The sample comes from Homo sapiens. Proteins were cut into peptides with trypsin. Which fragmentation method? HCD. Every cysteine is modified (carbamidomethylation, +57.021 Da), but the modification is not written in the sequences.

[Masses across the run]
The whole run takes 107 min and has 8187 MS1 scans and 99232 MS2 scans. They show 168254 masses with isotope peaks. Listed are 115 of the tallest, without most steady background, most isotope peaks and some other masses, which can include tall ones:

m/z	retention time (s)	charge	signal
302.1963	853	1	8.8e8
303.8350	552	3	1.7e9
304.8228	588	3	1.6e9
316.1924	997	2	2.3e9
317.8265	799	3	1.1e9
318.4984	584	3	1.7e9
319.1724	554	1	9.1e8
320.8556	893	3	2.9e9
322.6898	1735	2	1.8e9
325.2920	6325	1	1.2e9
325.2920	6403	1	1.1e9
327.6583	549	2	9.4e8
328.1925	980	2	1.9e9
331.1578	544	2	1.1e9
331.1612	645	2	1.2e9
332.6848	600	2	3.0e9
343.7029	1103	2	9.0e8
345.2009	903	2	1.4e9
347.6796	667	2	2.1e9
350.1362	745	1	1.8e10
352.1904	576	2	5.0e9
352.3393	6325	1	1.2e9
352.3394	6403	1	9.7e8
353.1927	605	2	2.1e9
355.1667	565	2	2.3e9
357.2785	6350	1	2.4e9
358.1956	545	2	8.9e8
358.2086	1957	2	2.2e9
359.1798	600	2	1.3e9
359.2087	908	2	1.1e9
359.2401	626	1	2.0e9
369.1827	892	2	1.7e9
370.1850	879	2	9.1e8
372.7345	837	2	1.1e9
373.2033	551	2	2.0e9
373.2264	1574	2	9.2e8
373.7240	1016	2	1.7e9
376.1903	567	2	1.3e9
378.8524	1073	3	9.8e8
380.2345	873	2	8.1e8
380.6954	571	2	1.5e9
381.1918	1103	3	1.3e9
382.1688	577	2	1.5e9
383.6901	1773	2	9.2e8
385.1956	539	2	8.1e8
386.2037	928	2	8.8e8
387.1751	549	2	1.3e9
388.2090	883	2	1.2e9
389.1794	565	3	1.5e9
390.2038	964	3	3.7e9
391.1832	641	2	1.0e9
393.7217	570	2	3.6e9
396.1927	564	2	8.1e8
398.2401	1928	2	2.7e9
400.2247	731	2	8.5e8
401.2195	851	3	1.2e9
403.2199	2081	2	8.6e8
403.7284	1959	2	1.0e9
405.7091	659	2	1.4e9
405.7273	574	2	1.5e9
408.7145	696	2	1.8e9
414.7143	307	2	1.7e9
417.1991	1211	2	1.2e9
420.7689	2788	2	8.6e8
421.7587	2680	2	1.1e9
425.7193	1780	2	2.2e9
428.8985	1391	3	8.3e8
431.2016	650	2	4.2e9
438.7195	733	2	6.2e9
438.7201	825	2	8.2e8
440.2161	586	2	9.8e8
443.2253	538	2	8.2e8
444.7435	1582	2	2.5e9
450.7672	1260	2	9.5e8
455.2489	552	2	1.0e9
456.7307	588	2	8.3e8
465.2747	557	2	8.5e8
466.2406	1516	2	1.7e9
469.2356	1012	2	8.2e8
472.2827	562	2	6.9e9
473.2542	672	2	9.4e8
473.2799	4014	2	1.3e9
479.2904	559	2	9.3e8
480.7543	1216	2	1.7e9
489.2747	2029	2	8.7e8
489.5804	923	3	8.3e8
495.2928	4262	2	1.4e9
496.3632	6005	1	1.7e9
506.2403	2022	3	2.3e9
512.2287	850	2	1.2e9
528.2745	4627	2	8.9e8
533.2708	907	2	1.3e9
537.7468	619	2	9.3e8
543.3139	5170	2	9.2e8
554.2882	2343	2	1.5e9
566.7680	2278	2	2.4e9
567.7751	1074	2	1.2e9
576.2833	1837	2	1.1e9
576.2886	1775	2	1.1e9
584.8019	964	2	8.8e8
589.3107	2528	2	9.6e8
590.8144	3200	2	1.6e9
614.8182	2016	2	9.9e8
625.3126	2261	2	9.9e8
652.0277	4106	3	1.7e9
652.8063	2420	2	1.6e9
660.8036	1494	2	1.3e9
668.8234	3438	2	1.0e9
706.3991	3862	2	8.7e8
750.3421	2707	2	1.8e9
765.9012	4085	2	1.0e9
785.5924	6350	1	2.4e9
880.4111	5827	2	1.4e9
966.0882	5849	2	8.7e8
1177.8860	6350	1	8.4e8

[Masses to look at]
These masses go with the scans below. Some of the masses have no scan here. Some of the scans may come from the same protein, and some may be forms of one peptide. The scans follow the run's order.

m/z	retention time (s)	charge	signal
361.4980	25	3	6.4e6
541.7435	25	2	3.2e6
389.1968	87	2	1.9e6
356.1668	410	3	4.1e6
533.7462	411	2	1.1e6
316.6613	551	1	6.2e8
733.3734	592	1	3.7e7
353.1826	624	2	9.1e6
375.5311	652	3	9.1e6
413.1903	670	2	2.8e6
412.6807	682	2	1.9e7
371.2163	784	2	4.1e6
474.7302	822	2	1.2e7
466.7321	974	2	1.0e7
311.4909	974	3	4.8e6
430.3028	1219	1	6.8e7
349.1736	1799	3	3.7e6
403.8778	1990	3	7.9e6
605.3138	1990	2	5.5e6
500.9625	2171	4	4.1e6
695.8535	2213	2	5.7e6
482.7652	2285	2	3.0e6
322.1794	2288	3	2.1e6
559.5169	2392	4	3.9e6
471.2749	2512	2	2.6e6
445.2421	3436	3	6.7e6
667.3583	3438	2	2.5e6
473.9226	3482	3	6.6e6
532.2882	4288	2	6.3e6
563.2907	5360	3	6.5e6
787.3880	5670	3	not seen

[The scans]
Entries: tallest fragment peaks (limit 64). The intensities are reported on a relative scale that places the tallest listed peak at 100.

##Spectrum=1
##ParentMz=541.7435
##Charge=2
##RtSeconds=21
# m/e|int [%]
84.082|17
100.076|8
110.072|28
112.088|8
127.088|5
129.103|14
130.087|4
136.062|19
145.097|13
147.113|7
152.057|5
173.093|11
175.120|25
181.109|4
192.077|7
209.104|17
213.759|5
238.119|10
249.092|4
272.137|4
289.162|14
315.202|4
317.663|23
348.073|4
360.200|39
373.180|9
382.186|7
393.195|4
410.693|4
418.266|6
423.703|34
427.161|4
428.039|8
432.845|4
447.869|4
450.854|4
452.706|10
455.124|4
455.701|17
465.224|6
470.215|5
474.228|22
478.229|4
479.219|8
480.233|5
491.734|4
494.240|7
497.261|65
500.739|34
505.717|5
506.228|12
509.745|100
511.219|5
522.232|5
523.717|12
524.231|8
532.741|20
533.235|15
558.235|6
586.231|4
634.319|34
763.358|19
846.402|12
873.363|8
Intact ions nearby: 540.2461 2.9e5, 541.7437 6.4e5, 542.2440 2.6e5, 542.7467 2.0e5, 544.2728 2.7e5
Peptide: ATM[+15.9949]EHHANR
Conf.: 0.99
Protein: [Pyruvate dehydrogenase (acetyl-transferring)] kinase isozyme 1, mitochondrial (PDK1, Q15118)
Ion assignments:
110.072 imm. H
112.088 imm. R-17
145.097 a2
173.093 b2
175.120 y1
181.109 internal HA-28
209.104 internal HA
249.092 internal TM[+15.9949]
272.137 y2-17
289.162 y2
317.663 y5^2+
360.200 y3
373.180 y6-18^2+
382.186 y6^2+
423.703 y7-64^2+
455.701 y7^2+
474.228 y8-64^2+
480.233 y4-17
497.261 y4
506.228 y8^2+
509.745 prec-64^2+
522.232 b5-64
532.741 prec-18^2+
533.235 prec-17^2+
558.235 a5
586.231 b5
634.319 y5
763.358 y6
846.402 y7-64

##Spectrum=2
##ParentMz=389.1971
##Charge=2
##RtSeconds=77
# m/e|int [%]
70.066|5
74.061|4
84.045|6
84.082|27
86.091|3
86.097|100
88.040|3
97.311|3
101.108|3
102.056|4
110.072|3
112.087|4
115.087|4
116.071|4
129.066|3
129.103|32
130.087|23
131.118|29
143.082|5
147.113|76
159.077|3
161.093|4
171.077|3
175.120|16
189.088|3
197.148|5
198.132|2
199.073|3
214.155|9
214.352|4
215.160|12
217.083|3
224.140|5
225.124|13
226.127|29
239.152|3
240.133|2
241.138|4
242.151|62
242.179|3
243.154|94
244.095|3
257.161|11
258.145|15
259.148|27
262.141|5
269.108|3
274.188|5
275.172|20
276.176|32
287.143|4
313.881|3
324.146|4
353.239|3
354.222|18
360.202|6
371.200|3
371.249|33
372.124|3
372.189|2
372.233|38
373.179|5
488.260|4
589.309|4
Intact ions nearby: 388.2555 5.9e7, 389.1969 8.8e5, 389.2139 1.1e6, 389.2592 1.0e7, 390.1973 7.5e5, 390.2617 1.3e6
Peptide: STTQANR
Conf.: 0.90
Protein: General transcription factor II-I (GTF2I, P78347)
Ion assignments:
74.061 imm. T
84.045 imm. Q-17
112.087 imm. R-17
161.093 a2
171.077 b2-18
175.120 y1
189.088 b2
262.141 a3
360.202 y3
488.260 y4
589.309 y5

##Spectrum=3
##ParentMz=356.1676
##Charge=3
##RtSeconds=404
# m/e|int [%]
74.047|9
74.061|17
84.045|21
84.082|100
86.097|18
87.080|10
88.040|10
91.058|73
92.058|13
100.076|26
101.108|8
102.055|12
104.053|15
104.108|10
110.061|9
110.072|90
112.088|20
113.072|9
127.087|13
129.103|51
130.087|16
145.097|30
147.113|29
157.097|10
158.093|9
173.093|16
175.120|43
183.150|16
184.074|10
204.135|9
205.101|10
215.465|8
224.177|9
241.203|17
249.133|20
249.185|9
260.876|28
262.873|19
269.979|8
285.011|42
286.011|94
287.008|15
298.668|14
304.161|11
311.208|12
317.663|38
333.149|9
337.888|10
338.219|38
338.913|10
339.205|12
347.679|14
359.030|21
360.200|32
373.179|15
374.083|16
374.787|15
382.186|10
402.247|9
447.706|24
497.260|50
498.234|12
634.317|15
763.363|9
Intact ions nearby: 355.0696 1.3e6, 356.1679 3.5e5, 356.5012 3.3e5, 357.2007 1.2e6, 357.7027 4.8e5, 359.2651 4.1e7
Relative to scan 1, this peptide measures about 15.99 Da lighter. The peaks in common include that scan's b2, y1, y3, y4, y5, y5^2+, y6 and y6^2+. Shifted by that mass, divided by the ion's charge: scan 1's y7^2+ to 447.706, y8^2+ to 498.234.
Peptide: ATMEHHANR
Conf.: 0.99
Protein: [Pyruvate dehydrogenase (acetyl-transferring)] kinase isozyme 1, mitochondrial (PDK1, Q15118)
Ion assignments:
74.061 imm. T
84.045 imm. E-18
102.055 imm. E
104.053 imm. M
110.072 imm. H
112.088 imm. R-17
145.097 a2
158.093 y1-17
173.093 b2
175.120 y1
249.133 y4^2+
317.663 y5^2+
360.200 y3
373.179 y6-18^2+
382.186 y6^2+
447.706 y7^2+
497.260 y4
498.234 y8^2+
634.317 y5
763.363 y6

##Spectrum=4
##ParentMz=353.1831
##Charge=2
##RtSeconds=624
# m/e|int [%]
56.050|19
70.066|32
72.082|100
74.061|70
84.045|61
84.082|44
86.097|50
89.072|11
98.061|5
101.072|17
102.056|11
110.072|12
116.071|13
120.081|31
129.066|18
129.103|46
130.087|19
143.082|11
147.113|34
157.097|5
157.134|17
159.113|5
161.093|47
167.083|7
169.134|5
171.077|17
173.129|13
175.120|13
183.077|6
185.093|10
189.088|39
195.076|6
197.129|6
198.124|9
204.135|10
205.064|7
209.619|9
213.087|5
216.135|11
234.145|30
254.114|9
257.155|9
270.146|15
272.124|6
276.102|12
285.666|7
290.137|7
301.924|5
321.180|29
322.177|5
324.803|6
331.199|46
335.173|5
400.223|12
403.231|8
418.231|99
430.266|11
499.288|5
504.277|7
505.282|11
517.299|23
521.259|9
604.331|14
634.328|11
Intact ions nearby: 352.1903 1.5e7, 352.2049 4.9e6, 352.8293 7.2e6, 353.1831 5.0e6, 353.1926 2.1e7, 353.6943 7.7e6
Peptide: AGM[+15.9949]VPSK
Conf.: 0.99
Protein: Mitochondrial antiviral-signaling protein (MAVS, Q7Z434)
Ion assignments:
70.066 imm. P
72.082 imm. V
84.082 imm. K-17
101.072 a2
129.066 b2
129.103 y1-18
130.087 y1-17
147.113 y1
216.135 y2-18
234.145 y2
276.102 b3
331.199 y3
430.266 y4
634.328 y6

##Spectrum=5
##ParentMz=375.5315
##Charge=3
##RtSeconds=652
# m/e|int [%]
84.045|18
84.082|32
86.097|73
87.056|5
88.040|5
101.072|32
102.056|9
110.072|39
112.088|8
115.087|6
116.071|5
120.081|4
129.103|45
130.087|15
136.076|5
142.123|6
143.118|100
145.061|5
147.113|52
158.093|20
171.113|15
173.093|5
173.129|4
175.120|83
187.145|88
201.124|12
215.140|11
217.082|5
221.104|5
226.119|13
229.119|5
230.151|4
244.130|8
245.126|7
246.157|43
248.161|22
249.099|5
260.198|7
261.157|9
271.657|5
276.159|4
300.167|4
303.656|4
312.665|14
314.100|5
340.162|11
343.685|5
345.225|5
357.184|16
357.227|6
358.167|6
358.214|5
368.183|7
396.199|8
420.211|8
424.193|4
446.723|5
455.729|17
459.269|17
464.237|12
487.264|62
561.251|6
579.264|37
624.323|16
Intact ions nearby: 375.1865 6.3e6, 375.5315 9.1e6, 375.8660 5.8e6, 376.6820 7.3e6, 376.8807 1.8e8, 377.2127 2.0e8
Peptide: TIASQHPNTR
Conf.: 0.99
Protein: NADPH oxidase 2 (CYBB, P04839)
Ion assignments:
84.045 imm. Q-17
86.097 imm. L/I
87.056 imm. N
101.072 imm. Q
110.072 imm. H
112.088 imm. R-17
158.093 y1-17
175.120 y1
187.145 a2
215.140 b2
303.656 y5-18^2+
312.665 y5^2+
368.183 y6-17^2+
420.211 y7^2+
424.193 internal ASQH
446.723 y8-18^2+
455.729 y8^2+
487.264 y4
624.323 y5

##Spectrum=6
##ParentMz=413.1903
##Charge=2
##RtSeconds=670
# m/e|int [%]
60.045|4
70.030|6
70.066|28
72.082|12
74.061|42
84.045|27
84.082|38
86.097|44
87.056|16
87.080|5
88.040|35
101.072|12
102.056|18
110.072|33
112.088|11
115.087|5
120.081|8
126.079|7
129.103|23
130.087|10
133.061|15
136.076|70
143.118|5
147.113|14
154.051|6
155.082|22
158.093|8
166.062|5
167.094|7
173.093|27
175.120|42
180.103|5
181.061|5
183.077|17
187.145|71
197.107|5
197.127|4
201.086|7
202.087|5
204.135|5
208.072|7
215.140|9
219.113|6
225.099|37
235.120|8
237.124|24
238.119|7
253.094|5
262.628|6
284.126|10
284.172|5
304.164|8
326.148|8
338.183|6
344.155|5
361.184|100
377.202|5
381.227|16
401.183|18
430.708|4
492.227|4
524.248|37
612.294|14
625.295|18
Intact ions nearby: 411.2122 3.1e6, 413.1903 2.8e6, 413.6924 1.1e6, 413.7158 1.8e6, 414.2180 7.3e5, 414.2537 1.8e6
Peptide: EATYGER
Conf.: 0.98
Protein: Ribonucleoside-diphosphate reductase subunit M2 (RRM2, P31350)
Ion assignments:
74.061 imm. T
84.045 imm. E-18
102.056 a1
112.088 imm. R-17
136.076 imm. Y
158.093 y1-17
173.093 a2
175.120 y1
183.077 b2-18
201.086 b2
262.628 y4^2+
284.126 b3-18
304.164 y2
344.155 y3-17
361.184 y3
524.248 y4
625.295 y5

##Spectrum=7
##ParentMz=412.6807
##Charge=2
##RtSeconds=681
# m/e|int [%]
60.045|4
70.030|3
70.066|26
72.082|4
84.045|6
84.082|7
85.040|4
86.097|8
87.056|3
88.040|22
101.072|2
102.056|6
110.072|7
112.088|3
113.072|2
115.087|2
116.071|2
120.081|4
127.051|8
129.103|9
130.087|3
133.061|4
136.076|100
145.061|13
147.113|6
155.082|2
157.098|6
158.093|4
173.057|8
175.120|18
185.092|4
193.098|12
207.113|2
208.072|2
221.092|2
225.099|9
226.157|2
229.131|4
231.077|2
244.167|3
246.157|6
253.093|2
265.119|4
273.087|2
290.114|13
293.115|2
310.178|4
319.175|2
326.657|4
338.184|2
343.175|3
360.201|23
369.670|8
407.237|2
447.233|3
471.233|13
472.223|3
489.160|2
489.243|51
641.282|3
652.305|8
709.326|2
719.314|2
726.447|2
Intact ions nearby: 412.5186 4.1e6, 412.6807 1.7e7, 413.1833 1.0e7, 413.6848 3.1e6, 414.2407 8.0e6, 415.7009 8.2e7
Peptide: DGYENAR
Conf.: 0.99
Protein: [Pyruvate dehydrogenase (acetyl-transferring)] kinase isozyme 1, mitochondrial (PDK1, Q15118)
Ion assignments:
84.045 imm. E-18
87.056 imm. N
88.040 a1
102.056 imm. E
112.088 imm. R-17
136.076 imm. Y
145.061 a2
158.093 y1-17
173.057 b2
175.120 y1
193.098 internal GY-28
221.092 internal GY
229.131 y2-17
246.157 y2
265.119 internal YE-28
293.115 internal YE
326.657 y5^2+
343.175 y3-17
360.201 y3
471.233 y4-18
489.243 y4
652.305 y5
709.326 y6

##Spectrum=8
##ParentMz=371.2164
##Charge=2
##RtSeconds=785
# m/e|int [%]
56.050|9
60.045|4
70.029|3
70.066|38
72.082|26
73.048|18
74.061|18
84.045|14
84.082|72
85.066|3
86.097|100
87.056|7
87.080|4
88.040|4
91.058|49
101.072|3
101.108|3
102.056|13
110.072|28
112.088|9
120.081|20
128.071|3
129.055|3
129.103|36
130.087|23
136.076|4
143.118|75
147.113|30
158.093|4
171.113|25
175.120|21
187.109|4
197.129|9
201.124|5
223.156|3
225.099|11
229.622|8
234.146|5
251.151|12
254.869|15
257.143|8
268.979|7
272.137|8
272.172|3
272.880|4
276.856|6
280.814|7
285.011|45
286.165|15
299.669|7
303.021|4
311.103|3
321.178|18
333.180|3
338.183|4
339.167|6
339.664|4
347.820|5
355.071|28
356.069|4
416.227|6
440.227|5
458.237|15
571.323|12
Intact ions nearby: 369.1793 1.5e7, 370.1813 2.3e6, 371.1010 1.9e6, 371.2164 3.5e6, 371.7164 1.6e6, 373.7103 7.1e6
Peptide: GLLHSSK
Conf.: 0.98
Protein: Cell division cycle protein 23 homolog (CDC23, Q9UJX2) (or a close relative)
Ion assignments:
60.045 imm. S
84.082 imm. K-17
86.097 imm. L/I
101.108 imm. K
110.072 imm. H
129.103 y1-18
130.087 y1-17
143.118 a2
147.113 y1
171.113 b2
229.622 y4^2+
234.146 y2
286.165 y5^2+
321.178 y3
338.183 internal LHS
440.227 y4-18
458.237 y4
571.323 y5

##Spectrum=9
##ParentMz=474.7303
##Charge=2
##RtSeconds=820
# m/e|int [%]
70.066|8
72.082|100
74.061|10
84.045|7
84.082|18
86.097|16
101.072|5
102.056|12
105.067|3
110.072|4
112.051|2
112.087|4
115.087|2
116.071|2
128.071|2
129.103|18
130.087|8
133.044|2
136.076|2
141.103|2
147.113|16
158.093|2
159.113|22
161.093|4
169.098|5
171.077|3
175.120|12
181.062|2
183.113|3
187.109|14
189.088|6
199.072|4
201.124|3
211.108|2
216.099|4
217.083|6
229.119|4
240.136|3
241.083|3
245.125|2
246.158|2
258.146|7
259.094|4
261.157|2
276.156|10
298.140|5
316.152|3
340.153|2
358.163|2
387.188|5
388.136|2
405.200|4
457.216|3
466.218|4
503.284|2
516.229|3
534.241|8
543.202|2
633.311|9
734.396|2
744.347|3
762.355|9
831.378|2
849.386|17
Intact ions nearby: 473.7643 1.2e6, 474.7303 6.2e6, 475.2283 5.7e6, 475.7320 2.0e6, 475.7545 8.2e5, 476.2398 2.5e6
Peptide: VSEVEEEK
Conf.: 0.99
Protein: U4/U6.U5 tri-snRNP-associated protein 1 (SART1, O43290)
Ion assignments:
72.082 imm. V
84.045 imm. E-18
84.082 imm. K-17
102.056 imm. E
129.103 y1-18
130.087 y1-17
147.113 y1
159.113 a2
169.098 b2-18
187.109 b2
189.088 internal SE-28
199.072 internal SE-18
201.124 internal EV-28
211.108 internal EV-18
217.083 internal SE
229.119 internal EV
241.083 internal EE-18
258.146 y2-18
259.094 internal EE
276.156 y2
298.140 b3-18
316.152 b3
340.153 internal EVE-18
358.163 internal EVE
387.188 y3-18
388.136 internal EEE
405.200 y3
466.218 prec-17^2+
516.229 y4-18
534.241 y4
633.311 y5
744.347 y6-18
762.355 y6
831.378 y7-18
849.386 y7

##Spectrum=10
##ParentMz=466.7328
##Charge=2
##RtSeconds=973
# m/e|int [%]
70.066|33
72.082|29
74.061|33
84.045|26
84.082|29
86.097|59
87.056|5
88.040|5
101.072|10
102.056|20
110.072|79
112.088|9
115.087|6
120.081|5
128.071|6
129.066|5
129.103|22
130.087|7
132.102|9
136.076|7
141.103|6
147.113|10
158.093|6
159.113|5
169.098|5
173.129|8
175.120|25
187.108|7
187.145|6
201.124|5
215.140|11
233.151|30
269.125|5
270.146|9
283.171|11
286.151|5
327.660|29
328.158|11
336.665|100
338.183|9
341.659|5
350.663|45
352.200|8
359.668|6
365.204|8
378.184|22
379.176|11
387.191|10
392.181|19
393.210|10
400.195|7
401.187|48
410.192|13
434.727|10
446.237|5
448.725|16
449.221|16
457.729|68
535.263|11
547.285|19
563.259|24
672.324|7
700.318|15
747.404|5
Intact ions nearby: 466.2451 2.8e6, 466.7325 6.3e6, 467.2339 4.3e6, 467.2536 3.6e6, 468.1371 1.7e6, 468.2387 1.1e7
Peptide: ERNYHTL
Conf.: 0.98
Protein: Sialomucin core protein 24 (CD164, Q04900)
Ion assignments:
74.061 imm. T
84.045 imm. E-18
86.097 imm. L/I
87.056 imm. N
102.056 a1
110.072 imm. H
112.088 imm. R-17
132.102 y1
136.076 imm. Y
215.140 y2-18
233.151 y2
269.125 b2-17
286.151 b2
341.659 b5-18^2+
350.663 b5^2+
352.200 y3-18
392.181 b6-18^2+
393.210 y6-18^2+
400.195 b3
401.187 b6^2+
457.729 prec-18^2+
535.263 a4
563.259 b4
672.324 a5
700.318 b5

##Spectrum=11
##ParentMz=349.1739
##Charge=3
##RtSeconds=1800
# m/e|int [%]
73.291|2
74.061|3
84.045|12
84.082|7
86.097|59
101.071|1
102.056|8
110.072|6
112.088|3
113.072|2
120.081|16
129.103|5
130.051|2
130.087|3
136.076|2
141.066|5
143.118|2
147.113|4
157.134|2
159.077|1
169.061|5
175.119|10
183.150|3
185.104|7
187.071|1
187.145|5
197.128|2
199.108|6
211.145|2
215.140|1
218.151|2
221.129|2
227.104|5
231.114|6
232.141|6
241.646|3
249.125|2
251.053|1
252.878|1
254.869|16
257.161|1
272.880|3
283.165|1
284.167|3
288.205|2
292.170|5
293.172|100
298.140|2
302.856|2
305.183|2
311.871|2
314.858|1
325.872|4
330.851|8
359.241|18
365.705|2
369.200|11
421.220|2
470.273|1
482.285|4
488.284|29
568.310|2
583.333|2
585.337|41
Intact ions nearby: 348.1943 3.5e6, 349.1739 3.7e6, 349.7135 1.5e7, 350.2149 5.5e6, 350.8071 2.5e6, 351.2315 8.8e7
Peptide: EGEFTLHGR
Conf.: 0.99
Protein: Non-structural maintenance of chromosomes element 1 homolog (NSMCE1, Q8WV22)
Ion assignments:
74.061 imm. T
84.045 imm. E-18
86.097 imm. L/I
102.056 a1
110.072 imm. H
112.088 imm. R-17
120.081 imm. F
159.077 a2
169.061 b2-18
175.119 y1
185.104 y3^2+
187.071 b2
232.141 y2
241.646 y4^2+
283.165 y5-18^2+
292.170 y5^2+
365.705 y6^2+
369.200 y3
421.220 y7-18^2+
482.285 y4
583.333 y5

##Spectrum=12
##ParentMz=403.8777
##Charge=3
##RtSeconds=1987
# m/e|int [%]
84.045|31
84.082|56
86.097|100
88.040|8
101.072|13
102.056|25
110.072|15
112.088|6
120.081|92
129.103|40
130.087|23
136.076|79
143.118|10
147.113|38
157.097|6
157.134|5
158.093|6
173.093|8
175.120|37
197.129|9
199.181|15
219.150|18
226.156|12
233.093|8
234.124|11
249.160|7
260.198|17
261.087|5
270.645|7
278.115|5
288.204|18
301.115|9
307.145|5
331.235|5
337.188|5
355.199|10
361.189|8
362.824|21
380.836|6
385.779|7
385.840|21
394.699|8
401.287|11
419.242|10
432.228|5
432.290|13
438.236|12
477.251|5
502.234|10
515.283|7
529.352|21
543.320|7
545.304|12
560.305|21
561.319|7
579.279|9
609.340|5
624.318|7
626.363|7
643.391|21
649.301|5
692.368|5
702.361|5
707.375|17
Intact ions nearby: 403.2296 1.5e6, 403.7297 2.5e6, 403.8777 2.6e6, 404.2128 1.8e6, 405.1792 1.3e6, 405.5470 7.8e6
Peptide: KPEM[+15.9949]FETAIK
Conf.: 0.99
Protein: General transcription factor II-I (GTF2I, P78347)
Ion assignments:
84.045 imm. E-18
84.082 imm. K-17
86.097 imm. L/I
102.056 imm. E
120.081 imm. F
129.103 y1-18
130.087 y1-17
147.113 y1
226.156 b2
260.198 y2
331.235 y3
337.188 b3-18
355.199 b3
438.236 b4-64
502.234 b4
543.320 y5-18
649.301 b5

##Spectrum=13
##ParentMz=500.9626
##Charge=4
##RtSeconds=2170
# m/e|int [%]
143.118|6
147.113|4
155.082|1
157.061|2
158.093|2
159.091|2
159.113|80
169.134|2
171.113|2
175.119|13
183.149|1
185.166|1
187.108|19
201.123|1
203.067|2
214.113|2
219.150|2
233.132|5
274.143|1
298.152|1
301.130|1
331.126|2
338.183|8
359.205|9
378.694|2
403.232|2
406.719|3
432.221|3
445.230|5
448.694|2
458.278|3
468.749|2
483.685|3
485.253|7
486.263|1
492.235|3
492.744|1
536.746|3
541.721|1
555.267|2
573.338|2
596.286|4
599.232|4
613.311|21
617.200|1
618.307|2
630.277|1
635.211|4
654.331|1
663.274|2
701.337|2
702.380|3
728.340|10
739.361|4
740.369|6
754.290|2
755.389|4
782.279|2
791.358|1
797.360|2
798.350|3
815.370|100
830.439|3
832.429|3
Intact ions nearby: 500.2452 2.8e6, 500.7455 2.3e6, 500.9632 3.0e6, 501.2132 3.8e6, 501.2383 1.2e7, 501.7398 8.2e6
Peptide: HYNTNHEADDWCVPSR
Conf.: 0.90
Protein: [Pyruvate dehydrogenase (acetyl-transferring)] kinase isozyme 1, mitochondrial (PDK1, Q15118)
Ion assignments:
158.093 y1-17
159.091 imm. W
175.119 y1
301.130 b2
359.205 y3
458.278 y4
541.721 b9^2+
599.232 b10^2+
618.307 y5
Likely interfering peptide: SVSDQFYR (2+), giving b2 187.108, b3 274.143, y2 338.183, y3 485.253, y4 613.311, y5 728.340, y6 815.370

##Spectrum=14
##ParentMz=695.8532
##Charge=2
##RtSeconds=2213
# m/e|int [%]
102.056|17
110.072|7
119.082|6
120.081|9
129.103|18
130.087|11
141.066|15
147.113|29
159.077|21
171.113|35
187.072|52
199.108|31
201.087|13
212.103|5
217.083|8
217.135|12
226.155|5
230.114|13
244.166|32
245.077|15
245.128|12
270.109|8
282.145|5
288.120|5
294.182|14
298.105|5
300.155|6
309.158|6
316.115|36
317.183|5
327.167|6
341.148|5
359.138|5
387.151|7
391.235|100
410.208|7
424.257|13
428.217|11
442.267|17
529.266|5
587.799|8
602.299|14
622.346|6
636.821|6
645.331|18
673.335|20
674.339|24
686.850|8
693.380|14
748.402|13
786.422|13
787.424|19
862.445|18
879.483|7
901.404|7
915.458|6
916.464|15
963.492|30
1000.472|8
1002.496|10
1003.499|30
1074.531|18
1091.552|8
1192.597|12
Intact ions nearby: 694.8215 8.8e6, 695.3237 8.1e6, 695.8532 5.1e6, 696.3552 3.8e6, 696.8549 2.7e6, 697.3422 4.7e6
Peptide: TPTQTNGSNVPFK
Conf.: 0.99
Protein: General transcription factor II-I (GTF2I, P78347)
Ion assignments:
120.081 imm. F
129.103 y1-18
130.087 y1-17
147.113 y1
171.113 a2
199.108 b2
212.103 internal TQ-18
217.135 internal PF-28
230.114 internal TQ
245.128 internal PF
282.145 b3-18
294.182 y2
300.155 b3
309.158 internal PTQ-18
327.167 internal PTQ
391.235 y3
410.208 b4-18
428.217 b4
529.266 b5
587.799 y11-18^2+
636.821 y12-17^2+
645.331 y12^2+
686.850 prec-18^2+
748.402 y7
862.445 y8
901.404 b9
963.492 y9
1000.472 b10
1074.531 y10-17
1091.552 y10
1192.597 y11

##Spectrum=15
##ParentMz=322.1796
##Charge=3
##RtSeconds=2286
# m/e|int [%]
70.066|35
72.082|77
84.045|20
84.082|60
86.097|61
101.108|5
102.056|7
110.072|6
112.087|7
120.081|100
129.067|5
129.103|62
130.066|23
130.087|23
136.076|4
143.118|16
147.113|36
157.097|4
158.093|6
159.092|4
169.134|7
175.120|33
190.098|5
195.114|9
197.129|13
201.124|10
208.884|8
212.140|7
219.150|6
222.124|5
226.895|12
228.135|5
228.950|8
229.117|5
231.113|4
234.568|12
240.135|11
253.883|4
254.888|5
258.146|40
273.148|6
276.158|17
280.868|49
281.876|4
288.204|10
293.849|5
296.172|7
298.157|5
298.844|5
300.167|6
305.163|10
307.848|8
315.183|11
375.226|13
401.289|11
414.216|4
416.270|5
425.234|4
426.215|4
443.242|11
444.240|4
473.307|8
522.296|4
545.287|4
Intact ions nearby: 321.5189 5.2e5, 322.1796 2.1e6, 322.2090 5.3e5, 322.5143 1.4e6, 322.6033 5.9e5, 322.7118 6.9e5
Peptide: KWQFVEK
Conf.: 0.99
Protein: Ribonuclease H2 subunit A (RNASEH2A, O75792)
Ion assignments:
72.082 imm. V
84.045 imm. E-18
84.082 imm. K-17
101.108 a1
102.056 imm. E
120.081 imm. F
129.103 y1-18
130.066 y2-17^2+
130.087 y1-17
147.113 y1
158.093 b2^2+
159.092 imm. W
222.124 b3^2+
258.146 y2-18
276.158 y2
298.157 b2-17
315.183 b2
375.226 y3
425.234 b3-18
426.215 b3-17
443.242 b3
522.296 y4

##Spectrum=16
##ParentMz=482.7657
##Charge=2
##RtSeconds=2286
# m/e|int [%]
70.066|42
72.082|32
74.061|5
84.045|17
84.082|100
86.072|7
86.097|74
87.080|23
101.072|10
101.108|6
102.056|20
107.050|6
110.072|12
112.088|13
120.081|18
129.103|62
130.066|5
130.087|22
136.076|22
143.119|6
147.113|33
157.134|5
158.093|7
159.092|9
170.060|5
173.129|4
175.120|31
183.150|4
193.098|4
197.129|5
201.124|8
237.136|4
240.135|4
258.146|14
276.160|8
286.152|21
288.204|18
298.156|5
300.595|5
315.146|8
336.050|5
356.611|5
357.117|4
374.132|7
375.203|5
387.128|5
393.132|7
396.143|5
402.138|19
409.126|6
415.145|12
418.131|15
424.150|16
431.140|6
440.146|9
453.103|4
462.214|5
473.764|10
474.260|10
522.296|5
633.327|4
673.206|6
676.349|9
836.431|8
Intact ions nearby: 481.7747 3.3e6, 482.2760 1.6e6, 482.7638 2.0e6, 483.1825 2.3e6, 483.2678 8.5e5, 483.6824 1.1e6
Same neutral mass as scan 15, at another charge and at about the same time. Shared peaks include that scan's y1, y2 and y4.
Peptide: KWQFVEK
Conf.: 0.99
Protein: Ribonuclease H2 subunit A (RNASEH2A, O75792)
Ion assignments:
72.082 imm. V
84.045 imm. E-18
84.082 imm. K-17
101.072 imm. Q
101.108 a1
102.056 imm. E
120.081 imm. F
129.103 y1-18
130.087 y1-17
147.113 y1
159.092 imm. W
258.146 y2-18
276.160 y2
298.156 b2-17
375.203 internal QFV
462.214 internal WQF
473.764 prec-18^2+
474.260 prec-17^2+
522.296 y4
633.327 y5-17
836.431 y6

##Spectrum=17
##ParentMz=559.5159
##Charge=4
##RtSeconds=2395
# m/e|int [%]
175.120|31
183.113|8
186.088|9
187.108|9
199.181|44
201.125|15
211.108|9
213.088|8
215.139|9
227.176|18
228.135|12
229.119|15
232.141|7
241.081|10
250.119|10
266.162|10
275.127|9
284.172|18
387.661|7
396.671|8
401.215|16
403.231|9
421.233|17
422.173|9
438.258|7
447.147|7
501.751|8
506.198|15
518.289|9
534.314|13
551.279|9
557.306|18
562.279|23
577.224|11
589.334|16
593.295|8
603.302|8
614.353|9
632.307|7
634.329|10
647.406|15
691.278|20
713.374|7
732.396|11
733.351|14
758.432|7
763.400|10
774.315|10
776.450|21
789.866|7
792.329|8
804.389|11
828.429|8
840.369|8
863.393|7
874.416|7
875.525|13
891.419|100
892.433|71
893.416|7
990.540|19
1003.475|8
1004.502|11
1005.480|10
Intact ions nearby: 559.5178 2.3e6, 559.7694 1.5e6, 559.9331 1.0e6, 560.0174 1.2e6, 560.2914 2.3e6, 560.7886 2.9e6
Peptide: EEQHANTSANYDVELLHHK
Conf.: 0.99
Protein: Integrator complex subunit 13 (INTS13, Q9NVM9)
Ion assignments:
241.081 b2-18
266.162 y2-18
284.172 y2
396.671 b7-18^2+
421.233 y3
438.258 y7^2+
506.198 b4-18
534.314 y4
634.329 y10^2+
647.406 y5
691.278 b6-18
713.374 y12^2+
758.432 y6-18
776.450 y6
792.329 b7-18
875.525 y7
990.540 y8
Likely interfering peptide: ILSATNDLDR (2+), giving y1 175.120, b2 227.176, y3 403.231, y5 632.307, y6 733.351, y7 804.389, y8 891.419, y9 1004.502

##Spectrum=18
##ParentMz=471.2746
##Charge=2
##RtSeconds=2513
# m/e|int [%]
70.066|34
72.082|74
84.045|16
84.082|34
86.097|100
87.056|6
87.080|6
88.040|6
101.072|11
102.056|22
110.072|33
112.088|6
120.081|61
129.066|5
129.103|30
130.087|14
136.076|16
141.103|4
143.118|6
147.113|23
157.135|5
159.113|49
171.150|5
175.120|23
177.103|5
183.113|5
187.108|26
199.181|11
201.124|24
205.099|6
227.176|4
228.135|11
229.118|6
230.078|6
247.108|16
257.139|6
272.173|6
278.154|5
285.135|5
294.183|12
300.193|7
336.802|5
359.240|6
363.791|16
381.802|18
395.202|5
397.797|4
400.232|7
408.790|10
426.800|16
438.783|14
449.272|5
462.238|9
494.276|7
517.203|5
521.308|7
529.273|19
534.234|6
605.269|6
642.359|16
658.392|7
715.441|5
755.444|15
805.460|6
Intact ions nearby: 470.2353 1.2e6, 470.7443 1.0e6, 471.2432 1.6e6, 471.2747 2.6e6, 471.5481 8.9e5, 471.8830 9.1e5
Peptide: SVLLEQPR
Conf.: 0.99
Protein: Integrator complex subunit 13 (INTS13, Q9NVM9)
Ion assignments:
70.066 imm. P
72.082 imm. V
84.045 imm. E-18
86.097 imm. L/I
101.072 imm. Q
102.056 imm. E
112.088 imm. R-17
159.113 a2
175.120 y1
187.108 b2
272.173 y2
300.193 b3
400.232 y3
529.273 y4
642.359 y5
755.444 y6

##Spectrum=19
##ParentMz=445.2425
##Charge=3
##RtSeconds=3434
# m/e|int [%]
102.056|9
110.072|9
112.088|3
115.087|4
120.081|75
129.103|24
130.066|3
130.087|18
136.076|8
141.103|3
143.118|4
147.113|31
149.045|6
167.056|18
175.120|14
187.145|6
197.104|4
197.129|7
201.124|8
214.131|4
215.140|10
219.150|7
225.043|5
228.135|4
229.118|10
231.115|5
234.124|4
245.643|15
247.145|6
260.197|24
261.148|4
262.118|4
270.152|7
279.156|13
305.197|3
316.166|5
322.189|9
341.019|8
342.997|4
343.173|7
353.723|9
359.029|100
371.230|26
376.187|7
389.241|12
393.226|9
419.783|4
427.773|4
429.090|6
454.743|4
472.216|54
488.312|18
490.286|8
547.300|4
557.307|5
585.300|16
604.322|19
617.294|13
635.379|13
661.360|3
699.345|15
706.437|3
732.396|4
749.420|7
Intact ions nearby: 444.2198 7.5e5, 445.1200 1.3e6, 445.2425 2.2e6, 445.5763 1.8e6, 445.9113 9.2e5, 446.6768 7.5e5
Peptide: GREEINFVEIK
Conf.: 0.99
Protein: Proline-rich protein PRCC (PRCC, Q92733)
Ion assignments:
102.056 imm. E
112.088 imm. R-17
120.081 imm. F
129.103 y1-18
130.087 y1-17
147.113 y1
197.104 b2-17
201.124 internal VE-28
214.131 b2
219.150 internal FV-28
228.135 internal IN
229.118 internal VE
234.124 internal NF-28
247.145 internal FV
260.197 y2
262.118 internal NF
343.173 b3
371.230 y3-18
376.187 internal FVE
389.241 y3
472.216 b4
488.312 y4
557.307 a5
585.300 b5
635.379 y5
699.345 b6
732.396 y6-17
749.420 y6

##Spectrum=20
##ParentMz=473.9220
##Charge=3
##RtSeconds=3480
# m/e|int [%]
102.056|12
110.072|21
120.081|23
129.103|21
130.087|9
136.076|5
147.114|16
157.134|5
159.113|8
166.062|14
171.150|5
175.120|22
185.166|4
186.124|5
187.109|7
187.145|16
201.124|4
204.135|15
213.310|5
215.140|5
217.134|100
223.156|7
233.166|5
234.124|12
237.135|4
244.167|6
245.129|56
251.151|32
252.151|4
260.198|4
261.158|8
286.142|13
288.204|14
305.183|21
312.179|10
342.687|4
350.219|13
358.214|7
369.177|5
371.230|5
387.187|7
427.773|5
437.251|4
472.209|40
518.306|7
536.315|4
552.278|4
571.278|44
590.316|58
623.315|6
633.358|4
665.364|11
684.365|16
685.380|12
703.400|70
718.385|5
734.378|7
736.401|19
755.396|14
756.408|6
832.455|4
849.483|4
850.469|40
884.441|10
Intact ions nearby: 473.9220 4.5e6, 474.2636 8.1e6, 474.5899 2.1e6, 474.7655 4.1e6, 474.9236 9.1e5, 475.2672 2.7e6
Peptide: LHVSVEALVCHR
Conf.: 0.99
Protein: Sorting nexin-2 (SNX2, O60749)
Ion assignments:
102.056 imm. E
110.072 imm. H
175.120 y1
223.156 a2
251.151 b2
286.142 y4^2+
312.179 y2
342.687 y5^2+
350.219 b3
387.187 internal SVEA
437.251 b4
472.209 y3
518.306 b5-18
536.315 b5
571.278 y4
665.364 b6
684.365 y5
718.385 b7-18
736.401 b7
755.396 y6
849.483 b8
884.441 y7

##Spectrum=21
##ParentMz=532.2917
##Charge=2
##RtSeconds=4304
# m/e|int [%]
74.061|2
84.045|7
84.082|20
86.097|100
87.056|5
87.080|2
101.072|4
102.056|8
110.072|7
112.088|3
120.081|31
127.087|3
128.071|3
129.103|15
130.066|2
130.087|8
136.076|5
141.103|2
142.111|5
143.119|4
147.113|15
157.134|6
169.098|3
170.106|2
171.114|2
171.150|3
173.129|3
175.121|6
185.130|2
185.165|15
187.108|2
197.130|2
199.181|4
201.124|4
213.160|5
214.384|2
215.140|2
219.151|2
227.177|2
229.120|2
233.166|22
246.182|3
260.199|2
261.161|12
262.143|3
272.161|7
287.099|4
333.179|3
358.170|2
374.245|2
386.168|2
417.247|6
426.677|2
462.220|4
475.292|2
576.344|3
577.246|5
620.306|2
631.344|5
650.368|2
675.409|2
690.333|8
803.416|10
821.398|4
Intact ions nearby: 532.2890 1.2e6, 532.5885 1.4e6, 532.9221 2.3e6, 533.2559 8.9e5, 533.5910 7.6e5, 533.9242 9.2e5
Peptide: LFILDEADK
Conf.: 0.90
Protein: Probable ATP-dependent RNA helicase DDX20 (DDX20, Q9UHI6)
Ion assignments:
84.045 imm. E-18
84.082 imm. K-17
86.097 imm. L/I
102.056 imm. E
120.081 imm. F
129.103 y1-18
130.087 y1-17
147.113 y1
199.181 internal IL-28
201.124 internal LD-28
227.177 internal IL
229.120 internal LD
233.166 a2
261.161 b2
262.143 y2
333.179 y3
374.245 b3
462.220 y4
577.246 y5
690.333 y6
803.416 y7

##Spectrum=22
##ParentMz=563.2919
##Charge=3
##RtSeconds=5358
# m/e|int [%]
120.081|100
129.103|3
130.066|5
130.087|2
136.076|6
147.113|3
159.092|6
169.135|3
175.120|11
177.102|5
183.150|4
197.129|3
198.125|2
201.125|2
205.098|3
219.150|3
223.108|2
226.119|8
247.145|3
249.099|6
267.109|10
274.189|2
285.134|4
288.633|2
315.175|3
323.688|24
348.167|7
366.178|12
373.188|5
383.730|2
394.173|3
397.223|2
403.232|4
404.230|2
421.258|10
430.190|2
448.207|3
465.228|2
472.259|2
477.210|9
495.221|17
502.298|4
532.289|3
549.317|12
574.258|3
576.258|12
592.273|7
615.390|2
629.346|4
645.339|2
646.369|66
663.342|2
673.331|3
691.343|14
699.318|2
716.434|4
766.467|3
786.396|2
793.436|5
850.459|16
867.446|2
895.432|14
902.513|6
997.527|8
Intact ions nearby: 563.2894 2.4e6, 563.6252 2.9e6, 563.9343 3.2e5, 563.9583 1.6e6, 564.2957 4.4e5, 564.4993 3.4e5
Peptide: EHVEPVFGFPQFVR
Conf.: 0.99
Protein: Ribonuclease H2 subunit A (RNASEH2A, O75792)
Ion assignments:
120.081 imm. F
169.135 internal PV-28
175.120 y1
177.102 internal FG-28
197.129 internal PV
198.125 internal PQ-28
205.098 internal FG
219.150 internal VF-28
226.119 internal PQ
247.145 internal VF
249.099 b2-18
267.109 b2
274.189 y2
315.175 y5-17^2+
323.688 y5^2+
348.167 b3-18
366.178 b3
373.188 internal FPQ
397.223 y6^2+
404.230 y3-17
421.258 y3
472.259 internal PQFV
477.210 b4-18
495.221 b4
532.289 y4-17
549.317 y4
574.258 b5-18
592.273 b5
629.346 y5-17
645.339 internal PVFGFP
646.369 y5
673.331 b6-18
691.343 b6
793.436 y6
850.459 y7
895.432 b8
997.527 y8

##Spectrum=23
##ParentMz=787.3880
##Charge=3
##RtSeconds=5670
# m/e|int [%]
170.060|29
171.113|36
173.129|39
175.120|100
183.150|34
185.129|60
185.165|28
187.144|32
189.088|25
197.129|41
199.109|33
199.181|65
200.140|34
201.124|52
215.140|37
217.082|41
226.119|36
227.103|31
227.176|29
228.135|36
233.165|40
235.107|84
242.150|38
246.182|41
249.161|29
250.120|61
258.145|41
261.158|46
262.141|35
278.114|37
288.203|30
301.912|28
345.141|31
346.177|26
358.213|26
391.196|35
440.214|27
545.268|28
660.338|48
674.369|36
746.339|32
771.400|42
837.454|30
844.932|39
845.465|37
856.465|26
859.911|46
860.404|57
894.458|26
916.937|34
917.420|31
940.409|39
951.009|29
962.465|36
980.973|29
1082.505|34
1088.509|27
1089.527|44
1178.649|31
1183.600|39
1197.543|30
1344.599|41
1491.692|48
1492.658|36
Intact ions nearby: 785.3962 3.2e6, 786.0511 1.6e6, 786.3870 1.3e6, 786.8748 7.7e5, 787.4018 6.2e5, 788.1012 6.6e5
Peptide: ALSEQINIFFDYSGRDLEDK
Conf.: 0.90
Protein: Cytoplasmic dynein 1 intermediate chain 2 (DYNC1I2, Q13409)
Ion assignments:
185.129 b2
262.141 y2
746.339 y12^2+
859.911 y14^2+
1082.505 y9
1088.509 y18^2+
1197.543 y10
1344.599 y11
1491.692 y12

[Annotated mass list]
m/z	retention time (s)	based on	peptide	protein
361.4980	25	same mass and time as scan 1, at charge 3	ATM[+15.9949]EHHANR	PDK1
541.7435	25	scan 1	ATM[+15.9949]EHHANR	PDK1
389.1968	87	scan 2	STTQANR	GTF2I
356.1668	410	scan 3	ATMEHHANR	PDK1
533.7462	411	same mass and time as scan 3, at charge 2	ATMEHHANR	PDK1
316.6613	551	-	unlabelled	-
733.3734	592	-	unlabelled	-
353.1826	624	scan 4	AGM[+15.9949]VPSK	MAVS
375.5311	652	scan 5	TIASQHPNTR	CYBB
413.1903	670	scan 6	EATYGER	RRM2
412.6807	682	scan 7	DGYENAR	PDK1
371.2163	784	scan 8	GLLHSSK	CDC23 (or a close relative)
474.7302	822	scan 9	VSEVEEEK	SART1
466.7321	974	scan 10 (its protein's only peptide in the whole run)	ERNYHTL	CD164 (rests on one peptide)
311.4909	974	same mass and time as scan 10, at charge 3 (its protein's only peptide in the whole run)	ERNYHTL	CD164 (rests on one peptide)
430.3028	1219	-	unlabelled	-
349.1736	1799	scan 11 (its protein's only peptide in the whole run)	EGEFTLHGR	NSMCE1 (rests on one peptide)
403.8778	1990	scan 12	KPEM[+15.9949]FETAIK	GTF2I
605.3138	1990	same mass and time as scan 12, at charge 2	KPEM[+15.9949]FETAIK	GTF2I
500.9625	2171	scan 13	HYNTNHEADDWCVPSR	PDK1
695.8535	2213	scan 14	TPTQTNGSNVPFK	GTF2I
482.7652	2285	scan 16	KWQFVEK	RNASEH2A
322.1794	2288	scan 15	KWQFVEK	RNASEH2A
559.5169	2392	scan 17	EEQHANTSANYDVELLHHK	INTS13
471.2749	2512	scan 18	SVLLEQPR	INTS13
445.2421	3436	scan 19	GREEINFVEIK	PRCC
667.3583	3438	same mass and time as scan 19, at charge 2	GREEINFVEIK	PRCC
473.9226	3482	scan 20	LHVSVEALVCHR	SNX2
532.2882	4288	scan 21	LFILDEADK	DDX20
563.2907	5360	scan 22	EHVEPVFGFPQFVR	RNASEH2A
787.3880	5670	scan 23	ALSEQINIFFDYSGRDLEDK	DYNC1I2

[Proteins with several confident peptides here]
- Scans 1, 3, 7 and 13: 3 peptides of [Pyruvate dehydrogenase (acetyl-transferring)] kinase isozyme 1, mitochondrial (PDK1, Q15118). These scans cover residues 231-237, 287-295 and 410-425 of its 436 residues.
- Scans 2, 12 and 14: 3 peptides of General transcription factor II-I (GTF2I, P78347). These scans cover residues 95-101, 703-715 and 807-816 of its 998 residues.
- Scans 15, 16 and 22: 2 peptides of Ribonuclease H2 subunit A (RNASEH2A, O75792). These scans cover residues 192-198 and 222-235 of its 299 residues.
- Scans 17 and 18: 2 peptides of Integrator complex subunit 13 (INTS13, Q9NVM9). These scans cover residues 269-287 and 359-366 of its 706 residues.